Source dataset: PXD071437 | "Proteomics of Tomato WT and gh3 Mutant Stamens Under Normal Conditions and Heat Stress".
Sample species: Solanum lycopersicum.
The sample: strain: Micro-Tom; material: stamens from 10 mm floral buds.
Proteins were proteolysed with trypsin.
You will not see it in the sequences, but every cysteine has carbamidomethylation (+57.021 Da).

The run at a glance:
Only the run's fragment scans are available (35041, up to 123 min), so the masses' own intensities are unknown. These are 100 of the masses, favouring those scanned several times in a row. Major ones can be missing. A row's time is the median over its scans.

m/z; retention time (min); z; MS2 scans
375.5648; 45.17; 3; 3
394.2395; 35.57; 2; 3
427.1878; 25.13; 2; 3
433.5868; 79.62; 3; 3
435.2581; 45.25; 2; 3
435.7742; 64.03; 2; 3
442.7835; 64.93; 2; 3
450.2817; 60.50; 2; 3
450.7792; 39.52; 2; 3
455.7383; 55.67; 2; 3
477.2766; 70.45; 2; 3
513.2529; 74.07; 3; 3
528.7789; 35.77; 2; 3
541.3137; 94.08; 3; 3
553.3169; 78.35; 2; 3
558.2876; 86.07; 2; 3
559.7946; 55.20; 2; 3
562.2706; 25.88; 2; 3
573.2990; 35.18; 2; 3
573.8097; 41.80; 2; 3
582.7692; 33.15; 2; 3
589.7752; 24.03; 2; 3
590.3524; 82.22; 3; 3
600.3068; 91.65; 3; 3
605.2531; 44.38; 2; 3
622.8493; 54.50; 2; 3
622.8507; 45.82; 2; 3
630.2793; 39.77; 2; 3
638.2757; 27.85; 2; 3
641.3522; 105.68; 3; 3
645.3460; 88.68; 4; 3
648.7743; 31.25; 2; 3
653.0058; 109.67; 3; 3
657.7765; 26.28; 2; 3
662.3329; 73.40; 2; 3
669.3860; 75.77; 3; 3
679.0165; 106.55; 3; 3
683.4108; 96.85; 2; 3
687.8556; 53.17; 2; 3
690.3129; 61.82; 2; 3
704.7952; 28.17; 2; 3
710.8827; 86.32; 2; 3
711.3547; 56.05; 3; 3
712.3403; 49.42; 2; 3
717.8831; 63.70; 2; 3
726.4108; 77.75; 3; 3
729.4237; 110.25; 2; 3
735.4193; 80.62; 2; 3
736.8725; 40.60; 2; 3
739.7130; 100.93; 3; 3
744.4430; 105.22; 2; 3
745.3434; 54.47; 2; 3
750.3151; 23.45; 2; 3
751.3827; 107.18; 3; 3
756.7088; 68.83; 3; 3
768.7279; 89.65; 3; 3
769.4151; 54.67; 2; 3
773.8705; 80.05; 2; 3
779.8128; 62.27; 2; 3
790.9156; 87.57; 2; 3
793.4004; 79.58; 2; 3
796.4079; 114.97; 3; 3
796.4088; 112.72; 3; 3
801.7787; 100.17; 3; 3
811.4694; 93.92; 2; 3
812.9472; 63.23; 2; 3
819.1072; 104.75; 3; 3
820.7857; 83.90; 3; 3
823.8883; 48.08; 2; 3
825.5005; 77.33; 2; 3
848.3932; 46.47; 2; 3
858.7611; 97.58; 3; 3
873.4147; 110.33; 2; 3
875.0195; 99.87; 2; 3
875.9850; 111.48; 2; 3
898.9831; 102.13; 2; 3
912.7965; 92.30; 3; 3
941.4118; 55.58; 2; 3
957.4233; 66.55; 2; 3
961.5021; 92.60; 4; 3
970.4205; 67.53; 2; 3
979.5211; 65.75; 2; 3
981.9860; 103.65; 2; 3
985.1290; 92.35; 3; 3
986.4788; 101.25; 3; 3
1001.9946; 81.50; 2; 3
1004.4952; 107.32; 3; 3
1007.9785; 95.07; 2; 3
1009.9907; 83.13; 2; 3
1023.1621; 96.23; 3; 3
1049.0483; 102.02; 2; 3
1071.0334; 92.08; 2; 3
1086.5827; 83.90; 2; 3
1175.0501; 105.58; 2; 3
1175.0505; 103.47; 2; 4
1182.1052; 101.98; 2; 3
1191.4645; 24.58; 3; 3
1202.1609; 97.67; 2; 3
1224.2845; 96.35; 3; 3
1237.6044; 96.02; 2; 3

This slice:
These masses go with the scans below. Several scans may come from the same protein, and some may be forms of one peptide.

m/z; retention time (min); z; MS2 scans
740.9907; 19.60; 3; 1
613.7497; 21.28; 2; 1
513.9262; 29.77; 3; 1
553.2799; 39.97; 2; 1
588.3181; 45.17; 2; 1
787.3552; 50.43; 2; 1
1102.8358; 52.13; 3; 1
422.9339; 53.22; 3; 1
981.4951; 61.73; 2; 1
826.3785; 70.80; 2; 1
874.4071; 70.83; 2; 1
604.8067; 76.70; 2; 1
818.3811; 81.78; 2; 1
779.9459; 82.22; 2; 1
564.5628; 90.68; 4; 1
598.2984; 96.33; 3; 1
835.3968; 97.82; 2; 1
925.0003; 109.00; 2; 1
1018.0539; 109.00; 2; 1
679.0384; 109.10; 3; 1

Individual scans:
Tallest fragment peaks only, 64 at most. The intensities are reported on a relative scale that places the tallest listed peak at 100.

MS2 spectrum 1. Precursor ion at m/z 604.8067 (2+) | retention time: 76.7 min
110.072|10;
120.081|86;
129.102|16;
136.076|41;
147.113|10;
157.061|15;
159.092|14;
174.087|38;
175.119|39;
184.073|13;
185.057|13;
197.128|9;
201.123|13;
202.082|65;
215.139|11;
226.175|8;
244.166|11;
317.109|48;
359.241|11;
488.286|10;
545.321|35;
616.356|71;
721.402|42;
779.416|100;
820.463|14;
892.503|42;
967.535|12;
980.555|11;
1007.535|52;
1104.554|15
Matched peaks: 175.119: y_1 +R | 359.241: y_3 +IA | 545.321: y_4 +W | 616.356: y_5 +A | 779.416: y_6 +Y | 892.503: y_7 +L | 1007.535: y_8 +D | 202.082: b_2 +NS | 317.109: b_3 +D | 184.073: b_2-H2O | 185.057: b_2-NH3 | 174.087: a_2 | 136.076: imm Y | 159.092: imm W
Best match: NSDLYAWIAR (99%)
Protein: Protein INVOLVED IN DE NOVO 2 (LOC101256002, A0A3Q7GTD8)

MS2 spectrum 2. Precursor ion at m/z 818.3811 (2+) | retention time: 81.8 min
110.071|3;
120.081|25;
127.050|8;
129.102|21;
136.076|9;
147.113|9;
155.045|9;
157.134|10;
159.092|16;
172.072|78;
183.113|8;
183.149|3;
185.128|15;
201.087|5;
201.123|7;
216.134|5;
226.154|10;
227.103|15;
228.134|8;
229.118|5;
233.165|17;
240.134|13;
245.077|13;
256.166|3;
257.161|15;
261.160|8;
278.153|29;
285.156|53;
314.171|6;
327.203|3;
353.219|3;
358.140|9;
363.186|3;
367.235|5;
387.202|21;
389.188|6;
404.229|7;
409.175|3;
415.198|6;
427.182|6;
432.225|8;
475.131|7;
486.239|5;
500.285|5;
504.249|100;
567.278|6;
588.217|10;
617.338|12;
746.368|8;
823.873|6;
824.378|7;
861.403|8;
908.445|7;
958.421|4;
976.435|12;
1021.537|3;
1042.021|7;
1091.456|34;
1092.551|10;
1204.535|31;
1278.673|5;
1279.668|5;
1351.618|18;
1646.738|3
Matched peaks: 147.113: y_1 +K | 278.153: y_2 +M | 504.249: y_4 +PE | 617.338: y_5 +L | 746.368: y_6 +E | 861.403: y_7 +D | 976.435: y_8 +D | 1091.456: y_9 +D | 1204.535: y_10 +L | 1351.618: y_11 +F | 172.072: b_2 +GN | 285.156: b_3 +L | 432.225: b_4 +F | 129.102: y_1-H2O | 389.188: y_3-H2O | 486.239: y_4-H2O | 958.421: y_8-H2O | 155.045: b_2-NH3 | 415.198: b_4-NH3 | 257.161: a_3 | 404.229: a_4 | 201.123: int LD-CO | 227.103: int PE | 228.134: int NL | 229.118: int LD | 233.165: int LF-CO | 245.077: int DE | 261.160: int LF | 475.131: int DDDE | 120.081: imm F
Best match: GNLFLDDDELPEMK (99%)
Protein: Alpha-glucosidase (LOC101256971, A0A3Q7GFG8)

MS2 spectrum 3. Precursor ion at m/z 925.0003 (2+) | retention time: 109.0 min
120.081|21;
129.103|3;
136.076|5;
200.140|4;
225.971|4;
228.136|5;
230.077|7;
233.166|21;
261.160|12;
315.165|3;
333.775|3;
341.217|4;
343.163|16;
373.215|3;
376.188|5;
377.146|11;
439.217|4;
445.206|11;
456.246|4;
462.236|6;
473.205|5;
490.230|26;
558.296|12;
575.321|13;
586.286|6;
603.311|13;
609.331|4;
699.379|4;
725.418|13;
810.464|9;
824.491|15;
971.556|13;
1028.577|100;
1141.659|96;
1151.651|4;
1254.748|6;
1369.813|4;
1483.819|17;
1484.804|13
Matched peaks: -
Best match: unassigned

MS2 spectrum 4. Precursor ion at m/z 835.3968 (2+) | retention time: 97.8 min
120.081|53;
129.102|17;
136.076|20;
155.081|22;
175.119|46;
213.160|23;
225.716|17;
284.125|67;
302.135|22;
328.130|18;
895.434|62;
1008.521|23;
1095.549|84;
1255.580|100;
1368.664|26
Matched peaks: 175.119: y_1 +R | 895.434: y_6 | 1008.521: y_7 +L | 1095.549: y_8 +S | 1255.580: y_9 +C | 1368.664: y_10 +L | 302.135: b_3 +ATE | 155.081: b_2-H2O | 284.125: b_3-H2O | 136.076: imm Y
Best match: ATELCSLWEEYLR (99%)
Protein: Protein INVOLVED IN DE NOVO 2 (LOC101256002, A0A3Q7GTD8)

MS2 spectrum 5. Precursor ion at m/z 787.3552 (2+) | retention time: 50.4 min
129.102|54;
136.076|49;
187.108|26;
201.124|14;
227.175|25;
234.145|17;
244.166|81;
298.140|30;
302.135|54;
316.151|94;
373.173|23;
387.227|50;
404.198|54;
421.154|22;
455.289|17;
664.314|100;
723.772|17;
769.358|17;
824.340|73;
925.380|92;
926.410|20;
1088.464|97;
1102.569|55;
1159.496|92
Matched peaks: 244.166: y_2 +PK | 404.198: y_3 +C | 664.314: y_5 +PY | 824.340: y_6 +C | 925.380: y_7 +T | 1088.464: y_8 +Y | 1159.496: y_9 +A | 201.124: b_2 +IS | 316.151: b_3 +D | 129.102: y_1-H2O | 298.140: b_3-H2O | 302.135: int SDV | 373.173: int SDVA | 421.154: int CPY | 136.076: imm Y
Best match: ISDVAYTCPYCPK (99%)
Protein: Protein INVOLVED IN DE NOVO 2 (LOC101256002, A0A3Q7GTD8)

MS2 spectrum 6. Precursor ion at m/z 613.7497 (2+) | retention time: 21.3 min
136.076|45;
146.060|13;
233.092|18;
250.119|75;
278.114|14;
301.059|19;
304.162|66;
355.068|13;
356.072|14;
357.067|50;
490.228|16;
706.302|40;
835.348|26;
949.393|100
Matched peaks: 304.162: y_2 +ER | 490.228: y_4 +AD | 706.302: y_6 +SE | 835.348: y_7 +E | 949.393: y_8 +N | 278.114: b_2 +NY | 250.119: a_2 | 136.076: imm Y
Best match: NYNESEADER (99%)
Protein: Protein INVOLVED IN DE NOVO 2 (LOC101256002, A0A3Q7GTD8)

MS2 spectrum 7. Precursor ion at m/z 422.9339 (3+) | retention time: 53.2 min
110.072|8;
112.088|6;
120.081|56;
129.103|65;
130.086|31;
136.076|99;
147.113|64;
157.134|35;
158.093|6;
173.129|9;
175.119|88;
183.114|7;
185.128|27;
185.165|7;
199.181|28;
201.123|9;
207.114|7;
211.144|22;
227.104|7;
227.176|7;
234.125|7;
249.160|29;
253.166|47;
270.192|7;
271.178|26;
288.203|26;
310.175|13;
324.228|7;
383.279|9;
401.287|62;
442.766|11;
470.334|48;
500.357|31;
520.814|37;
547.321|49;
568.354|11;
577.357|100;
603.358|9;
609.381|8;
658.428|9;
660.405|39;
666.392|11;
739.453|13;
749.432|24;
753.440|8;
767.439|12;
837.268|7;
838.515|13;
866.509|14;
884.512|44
Matched peaks: 175.119: y_1 +R | 288.203: y_2 +I | 401.287: y_3 +I | 500.357: y_4 +V | 658.428: y_6 +GT | 884.512: y_8 +PE | 442.766: y_8++ | 520.814: y_9++ +R | 577.357: y_10++ +L | 227.176: b_2 +IL | 383.279: b_3 +R | 609.381: b_5 +PE | 666.392: b_6 +G | 767.439: b_7 +T | 866.509: b_8 +V | 158.093: y_1-NH3 | 270.192: y_2-H2O | 271.178: y_2-NH3 | 568.354: y_10-H2O++ | 749.432: b_7-H2O | 199.181: a_2 | 838.515: a_8 | 173.129: int TV-CO | 183.114: int TV-H2O | 201.123: int TV | 227.104: int PE | 112.088: imm R-NH3
Best match: ILRPEGTVIIR (99%)
Protein: Methyltransferase (LOC101258783, A0A3Q7EKH0)

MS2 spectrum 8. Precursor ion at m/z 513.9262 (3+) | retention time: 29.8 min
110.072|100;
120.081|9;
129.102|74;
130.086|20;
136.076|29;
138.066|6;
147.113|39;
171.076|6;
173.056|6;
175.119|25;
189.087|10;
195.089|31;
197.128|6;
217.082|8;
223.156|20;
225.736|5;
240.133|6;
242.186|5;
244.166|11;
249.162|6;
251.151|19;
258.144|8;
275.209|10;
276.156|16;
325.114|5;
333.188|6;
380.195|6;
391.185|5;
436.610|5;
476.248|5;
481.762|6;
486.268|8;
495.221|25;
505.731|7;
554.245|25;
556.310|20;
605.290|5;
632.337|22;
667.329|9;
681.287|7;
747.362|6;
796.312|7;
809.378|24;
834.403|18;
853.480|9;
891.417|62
Matched peaks: 147.113: y_1 +K | 275.209: y_2 +K | 251.151: b_2 +HI | 380.195: b_3 +E | 495.221: b_4 +D | 681.287: b_6 +EG | 796.312: b_7 +D | 129.102: y_1-H2O | 130.086: y_1-NH3 | 223.156: a_2 | 110.072: imm H
Best match: HIEDEGDQEVLKK (99%)
Protein: Protein INVOLVED IN DE NOVO 2 (LOC101256002, A0A3Q7GTD8)

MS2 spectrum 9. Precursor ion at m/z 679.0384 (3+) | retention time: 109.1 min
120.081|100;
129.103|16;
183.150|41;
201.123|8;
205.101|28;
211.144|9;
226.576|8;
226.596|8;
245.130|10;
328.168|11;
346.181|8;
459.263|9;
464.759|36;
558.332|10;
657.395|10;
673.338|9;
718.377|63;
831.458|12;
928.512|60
Matched peaks: 718.377: y_8 | 831.458: y_9 +L | 928.512: y_10 +P | 464.759: y_10++ | 129.103: y_1-H2O | 201.123: y_2-NH3 | 673.338: b_6-H2O | 205.101: a_2 | 183.150: int PL-CO | 211.144: int PL | 245.130: int PF | 459.263: int PFTI | 558.332: int PFTIV | 657.395: int PFTIVV | 120.081: imm F
Best match: MTPFTIVVAFPLGASEGVAK (60%)
Protein: Alpha-glucosidase (LOC101256971, A0A3Q7GFG8), if the peptide is right

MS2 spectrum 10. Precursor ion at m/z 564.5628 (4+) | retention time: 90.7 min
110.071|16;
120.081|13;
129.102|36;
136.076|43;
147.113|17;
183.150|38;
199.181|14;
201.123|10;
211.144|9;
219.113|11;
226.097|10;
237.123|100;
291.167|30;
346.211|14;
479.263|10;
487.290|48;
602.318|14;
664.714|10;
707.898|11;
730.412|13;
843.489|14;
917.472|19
Matched peaks: 147.113: y_1 +K | 291.167: y_3 +SG | 487.290: y_5 +PV | 602.318: y_6 +D | 730.412: y_7 +K | 843.489: y_8 +I | 129.102: y_1-H2O | 237.123: a_2 | 201.123: int SL | 479.263: int DLIH | 110.071: imm H | 136.076: imm Y
Best match: TYDLIHVGAIESLIKDPVSGK (90%)
Protein: Methyltransferase (LOC101258783, A0A3Q7EKH0)

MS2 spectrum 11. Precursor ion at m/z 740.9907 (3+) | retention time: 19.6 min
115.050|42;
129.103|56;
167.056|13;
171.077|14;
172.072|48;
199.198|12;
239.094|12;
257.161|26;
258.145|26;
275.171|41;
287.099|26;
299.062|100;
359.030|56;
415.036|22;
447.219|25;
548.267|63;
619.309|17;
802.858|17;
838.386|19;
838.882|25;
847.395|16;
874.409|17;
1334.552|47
Matched peaks: 275.171: y_2 +QK | 447.219: y_4 +GD | 548.267: y_5 +T | 619.309: y_6 +A | 847.395: y_8 +NN | 1334.552: y_12 | 802.858: y_15++ +AAK | 838.386: y_16++ +A | 115.050: b_2 +GG | 172.072: b_3 +G | 287.099: b_4 +D | 129.103: y_1-H2O | 257.161: y_2-H2O | 258.145: y_2-NH3 | 838.882: y_16++ 13C
Best match: GGGDTSAAAAKEDNENNATGDQK (99%)
Protein: Uncharacterized protein (LOC101255157, A0A3Q7F8E6)

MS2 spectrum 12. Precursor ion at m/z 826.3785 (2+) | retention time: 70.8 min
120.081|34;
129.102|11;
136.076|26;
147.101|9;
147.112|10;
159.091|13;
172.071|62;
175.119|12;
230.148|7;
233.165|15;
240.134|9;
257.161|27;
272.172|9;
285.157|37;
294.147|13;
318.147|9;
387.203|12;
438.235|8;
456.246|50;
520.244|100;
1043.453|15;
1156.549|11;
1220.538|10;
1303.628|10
Against scan 2, the neutral mass is about 15.99 Da heavier. The peaks in common include that scan's b_2, b_3 and y_1. Shifted by that mass: scan 2's y_2 to 294.147, y_4 to 520.244, y_10 to 1220.538.
Matched peaks: 147.112: y_1 +K | 294.147: y_2 +M[Oxidation] | 520.244: y_4 +PE | 1220.538: y_10 | 172.071: b_2 +GN | 285.157: b_3 +L | 129.102: y_1-H2O | 230.148: y_2-CH4SO | 456.246: y_4-CH4SO | 1043.453: y_9-CH4SO | 257.161: a_3 | 120.081: imm F
Best match: GNLFLDDDELPEM[Oxidation]K (90%)
Protein: Alpha-glucosidase (LOC101256971, A0A3Q7GFG8)

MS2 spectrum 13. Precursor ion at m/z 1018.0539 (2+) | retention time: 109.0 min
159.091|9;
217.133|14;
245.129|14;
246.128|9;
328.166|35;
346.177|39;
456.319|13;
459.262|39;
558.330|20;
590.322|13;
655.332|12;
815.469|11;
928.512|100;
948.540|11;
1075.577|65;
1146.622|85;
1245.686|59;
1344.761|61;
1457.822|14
Matched peaks: 590.322: y_6 | 928.512: y_10 | 1075.577: y_11 +F | 1146.622: y_12 +A | 1245.686: y_13 +V | 1344.761: y_14 +V | 1457.822: y_15 +I | 217.133: int PF-CO | 245.129: int PF | 328.166: int TPF-H2O | 346.177: int TPF | 459.262: int PFTI | 558.330: int PFTIV
Best match: MTPFTIVVAFPLGASEGVAK (90%)
Protein: Alpha-glucosidase (LOC101256971, A0A3Q7GFG8)

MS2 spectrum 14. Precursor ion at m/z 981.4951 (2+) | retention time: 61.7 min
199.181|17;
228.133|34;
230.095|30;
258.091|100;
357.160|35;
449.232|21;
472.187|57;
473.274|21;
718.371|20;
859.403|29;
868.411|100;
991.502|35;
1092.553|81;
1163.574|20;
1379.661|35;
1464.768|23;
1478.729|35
Matched peaks: 449.232: y_4 | 991.502: y_9 | 1092.553: y_10 +T | 1379.661: y_13 +DTA | 1478.729: y_14 +V | 868.411: y_16++ +PC | 859.403: y_16-H2O++ | 199.181: a_2 | 230.095: int PC-CO | 258.091: int PC | 357.160: int PCV | 472.187: int PCVD
Best match: IIPCVDTATAQETLSQSK (90%)
Protein: Protein tweety homolog (A0A3Q7GI01)

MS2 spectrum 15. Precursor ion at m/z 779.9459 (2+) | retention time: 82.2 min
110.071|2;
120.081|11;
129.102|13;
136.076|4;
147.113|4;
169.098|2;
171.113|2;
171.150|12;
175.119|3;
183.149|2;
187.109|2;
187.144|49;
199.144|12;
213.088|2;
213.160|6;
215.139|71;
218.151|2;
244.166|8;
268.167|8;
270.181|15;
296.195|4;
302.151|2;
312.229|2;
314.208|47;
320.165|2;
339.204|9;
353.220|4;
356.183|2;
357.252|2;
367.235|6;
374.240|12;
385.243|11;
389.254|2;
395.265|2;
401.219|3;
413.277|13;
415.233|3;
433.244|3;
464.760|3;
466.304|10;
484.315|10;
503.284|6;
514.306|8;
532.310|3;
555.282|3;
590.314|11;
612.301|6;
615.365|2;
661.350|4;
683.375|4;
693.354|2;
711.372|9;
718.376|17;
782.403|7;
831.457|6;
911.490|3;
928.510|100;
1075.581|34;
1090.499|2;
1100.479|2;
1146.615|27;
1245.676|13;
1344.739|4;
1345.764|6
Against scan 13, this peptide measures about 476.22 Da lighter. The peaks in common include that scan's y_6, y_10, y_11, y_12, y_13 and y_14.
Matched peaks: 147.113: y_1 +K | 218.151: y_2 +A | 374.240: y_4 +GV | 503.284: y_5 +E | 590.314: y_6 +S | 661.350: y_7 +A | 718.376: y_8 +G | 831.457: y_9 +L | 928.510: y_10 +P | 464.760: y_10++ | 1075.581: y_11 +F | 1146.615: y_12 +A | 1245.676: y_13 +V | 1344.739: y_14 +V | 215.139: b_2 +TI | 314.208: b_3 +V | 413.277: b_4 +V | 484.315: b_5 +A | 129.102: y_1-H2O | 911.490: y_10-NH3 | 296.195: b_3-H2O | 395.265: b_4-H2O | 466.304: b_5-H2O | 187.144: a_2 | 171.113: int VA | 171.150: int VV-CO | 199.144: int VV | 213.160: int IV | 268.167: int PLG | 270.181: int VVA | 312.229: int IVV | 339.204: int PLGA | 415.233: int VAFP | 555.282: int PLGASE | 120.081: imm F
Best match: TIVVAFPLGASEGVAK (99%)
Protein: Alpha-glucosidase (LOC101256971, A0A3Q7GFG8)

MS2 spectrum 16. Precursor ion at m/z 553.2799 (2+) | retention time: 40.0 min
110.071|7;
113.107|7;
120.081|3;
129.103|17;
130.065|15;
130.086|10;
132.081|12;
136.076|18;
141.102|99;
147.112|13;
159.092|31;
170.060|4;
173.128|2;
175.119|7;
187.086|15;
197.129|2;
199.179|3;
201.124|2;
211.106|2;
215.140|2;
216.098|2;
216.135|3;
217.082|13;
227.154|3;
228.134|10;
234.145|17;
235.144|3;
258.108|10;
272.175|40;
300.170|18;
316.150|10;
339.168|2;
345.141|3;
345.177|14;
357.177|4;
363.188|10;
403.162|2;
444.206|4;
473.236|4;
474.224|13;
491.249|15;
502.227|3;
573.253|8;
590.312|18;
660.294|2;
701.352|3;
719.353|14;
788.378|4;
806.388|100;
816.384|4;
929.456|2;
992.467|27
Matched peaks: 147.112: y_1 +K | 234.145: y_2 +S | 363.188: y_3 +E | 491.249: y_4 +Q | 590.312: y_5 +V | 719.353: y_6 +E | 806.388: y_7 +S | 992.467: y_8 +W | 300.170: b_2 +IW | 129.103: y_1-H2O | 130.086: y_1-NH3 | 216.135: y_2-H2O | 345.177: y_3-H2O | 473.236: y_4-H2O | 474.224: y_4-NH3 | 701.352: y_6-H2O | 788.378: y_7-H2O | 272.175: a_2 | 217.082: int SE | 228.134: int VQ | 258.108: int QE | 316.150: int SEV | 339.168: int EVQ-H2O | 345.141: int QES | 357.177: int EVQ | 403.162: int WSE | 444.206: int SEVQ | 502.227: int WSEV | 159.092: imm W
Best match: IWSEVQESK (65%) / LWSEVQESK (35%)
Protein: Alpha-glucosidase (LOC101256971, A0A3Q7GFG8)

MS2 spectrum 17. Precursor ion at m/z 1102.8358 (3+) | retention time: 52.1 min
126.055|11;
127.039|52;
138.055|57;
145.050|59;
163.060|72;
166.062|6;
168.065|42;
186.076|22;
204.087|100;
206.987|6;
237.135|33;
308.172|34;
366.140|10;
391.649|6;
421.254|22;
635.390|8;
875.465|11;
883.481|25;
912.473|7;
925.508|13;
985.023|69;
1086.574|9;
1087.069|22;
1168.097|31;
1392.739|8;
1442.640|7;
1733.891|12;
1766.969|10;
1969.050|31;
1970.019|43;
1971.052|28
Matched peaks: -
Best match: unidentified

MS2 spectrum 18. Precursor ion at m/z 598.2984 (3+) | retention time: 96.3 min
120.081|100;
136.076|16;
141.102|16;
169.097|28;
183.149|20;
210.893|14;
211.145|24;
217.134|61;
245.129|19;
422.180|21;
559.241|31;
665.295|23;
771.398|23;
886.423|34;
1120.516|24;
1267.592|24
Matched peaks: 422.180: y_3 +CSR | 559.241: y_4 +H | 771.398: y_6 +LV | 886.423: y_7 +D | 1120.516: y_9 +SF | 1267.592: y_10 +F | 211.145: b_2 +LP | 245.129: y_2-NH3 | 183.149: a_2 | 141.102: int PA-CO | 169.097: int PA | 665.295: int PAFSFD | 120.081: imm F
Best match: LPFPAFSFDLVHCSR (99%)
Protein: Methyltransferase (LOC101258783, A0A3Q7EKH0)

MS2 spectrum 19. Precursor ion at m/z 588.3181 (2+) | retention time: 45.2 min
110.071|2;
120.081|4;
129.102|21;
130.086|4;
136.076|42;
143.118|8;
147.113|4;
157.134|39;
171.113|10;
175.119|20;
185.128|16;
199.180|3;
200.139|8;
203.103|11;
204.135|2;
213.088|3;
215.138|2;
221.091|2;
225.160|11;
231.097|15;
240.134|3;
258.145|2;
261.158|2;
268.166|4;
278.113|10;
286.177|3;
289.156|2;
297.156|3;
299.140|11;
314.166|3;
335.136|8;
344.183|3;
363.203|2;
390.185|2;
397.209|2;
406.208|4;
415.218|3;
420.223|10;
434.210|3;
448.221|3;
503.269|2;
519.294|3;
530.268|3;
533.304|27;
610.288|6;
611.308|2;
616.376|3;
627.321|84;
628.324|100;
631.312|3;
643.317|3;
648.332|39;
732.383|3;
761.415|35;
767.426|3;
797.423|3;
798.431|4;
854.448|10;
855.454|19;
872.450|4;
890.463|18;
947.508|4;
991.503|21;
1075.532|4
Matched peaks: 175.119: y_1 +R | 363.203: y_3 +ST | 533.304: y_5 +VA | 648.332: y_6 +D | 631.312: y_6-NH3
Best match: KRWGDVASTR (45%)
Protein: DYW domain-containing protein (A0A3Q7IP84), if the peptide is right
Probable second peptide in the scan: VGYGGIPGPSGGR (2+, m/z 587.30): 530.268: y_6 | 627.321: y_7 | 797.423: y_9 | 854.448: y_10

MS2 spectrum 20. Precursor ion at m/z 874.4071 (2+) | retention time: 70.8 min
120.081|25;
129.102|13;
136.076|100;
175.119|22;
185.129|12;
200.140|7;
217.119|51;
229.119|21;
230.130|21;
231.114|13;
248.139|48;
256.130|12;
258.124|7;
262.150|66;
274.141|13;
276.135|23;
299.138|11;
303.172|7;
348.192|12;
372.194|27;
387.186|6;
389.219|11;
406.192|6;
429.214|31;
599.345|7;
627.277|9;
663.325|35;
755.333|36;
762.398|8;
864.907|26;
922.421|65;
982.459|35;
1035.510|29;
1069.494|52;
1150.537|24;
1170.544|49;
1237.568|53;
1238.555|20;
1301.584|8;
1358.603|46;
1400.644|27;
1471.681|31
Matched peaks: 175.119: y_1 +R | 406.192: y_3 +AC | 663.325: y_6 +GSI | 762.398: y_7 +V | 922.421: y_8 +C | 1035.510: y_9 +I | 1150.537: y_10 +D | 1237.568: y_11 +S | 1400.644: y_12 +Y | 185.129: b_2 +LA | 348.192: b_3 +Y | 136.076: imm Y
Best match: LAYYSDICVGSIACR (99%)
Protein: uridine/cytidine kinase (A0A3Q7GYZ8)
Probable second peptide in the scan: QFLGMTSGGLGAYSDSR (2+, m/z 873.91): 262.150: y_2 | 276.135: b_2 | 389.219: b_3 | 627.277: y_5 | 755.333: y_7 | 982.459: y_10 | 1069.494: y_11 | 1170.544: y_12 | 1301.584: y_13 | 1358.603: y_14 | 1471.681: y_15

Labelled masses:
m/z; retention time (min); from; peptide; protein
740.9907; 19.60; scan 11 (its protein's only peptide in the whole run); GGGDTSAAAAKEDNENNATGDQK; Uncharacterized protein (A0A3Q7F8E6) (rests on one peptide)
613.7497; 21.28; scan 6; NYNESEADER; Protein INVOLVED IN DE NOVO 2 (A0A3Q7GTD8)
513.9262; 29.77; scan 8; HIEDEGDQEVLKK; Protein INVOLVED IN DE NOVO 2 (A0A3Q7GTD8)
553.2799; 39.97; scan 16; IWSEVQESK (I or L uncertain); Alpha-glucosidase (A0A3Q7GFG8)
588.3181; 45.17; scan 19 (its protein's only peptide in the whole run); KRWGDVASTR (only a guess); DYW domain-containing protein (A0A3Q7IP84), if the peptide is right (rests on one peptide)
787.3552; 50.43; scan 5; ISDVAYTCPYCPK; Protein INVOLVED IN DE NOVO 2 (A0A3Q7GTD8)
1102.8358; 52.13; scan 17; unknown; -
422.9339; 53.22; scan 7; ILRPEGTVIIR; Methyltransferase (A0A3Q7EKH0)
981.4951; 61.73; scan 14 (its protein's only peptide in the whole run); IIPCVDTATAQETLSQSK; Protein tweety homolog (A0A3Q7GI01) (rests on one peptide)
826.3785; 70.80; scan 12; GNLFLDDDELPEM[Oxidation]K; Alpha-glucosidase (A0A3Q7GFG8)
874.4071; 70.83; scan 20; LAYYSDICVGSIACR; uridine/cytidine kinase (A0A3Q7GYZ8)
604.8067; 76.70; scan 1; NSDLYAWIAR; Protein INVOLVED IN DE NOVO 2 (A0A3Q7GTD8)
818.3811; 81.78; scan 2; GNLFLDDDELPEMK; Alpha-glucosidase (A0A3Q7GFG8)
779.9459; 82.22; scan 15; TIVVAFPLGASEGVAK; Alpha-glucosidase (A0A3Q7GFG8)
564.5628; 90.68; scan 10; TYDLIHVGAIESLIKDPVSGK; Methyltransferase (A0A3Q7EKH0)
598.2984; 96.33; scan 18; LPFPAFSFDLVHCSR; Methyltransferase (A0A3Q7EKH0)
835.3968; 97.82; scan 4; ATELCSLWEEYLR; Protein INVOLVED IN DE NOVO 2 (A0A3Q7GTD8)
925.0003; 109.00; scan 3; unknown; -
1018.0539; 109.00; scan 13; MTPFTIVVAFPLGASEGVAK; Alpha-glucosidase (A0A3Q7GFG8)
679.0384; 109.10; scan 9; MTPFTIVVAFPLGASEGVAK (uncertain); Alpha-glucosidase (A0A3Q7GFG8), if the peptide is right

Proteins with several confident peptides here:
- Scans 1, 4, 5, 6 and 8: 5 peptides of Protein INVOLVED IN DE NOVO 2 (LOC101256002, A0A3Q7GTD8). These scans cover residues 36-48, 215-224, 436-448 and 524-546 of its 638 residues.
- Scans 2, 12, 13, 15 and 16: 4 peptides of Alpha-glucosidase (LOC101256971, A0A3Q7GFG8). These scans cover residues 781-814 and 836-844 of its 928 residues. Scan 9 may belong here too.
- Scans 7, 10 and 18: 3 peptides of Methyltransferase (LOC101258783, A0A3Q7EKH0). These scans cover residues 259-273, 504-524 and 539-549 of its 599 residues.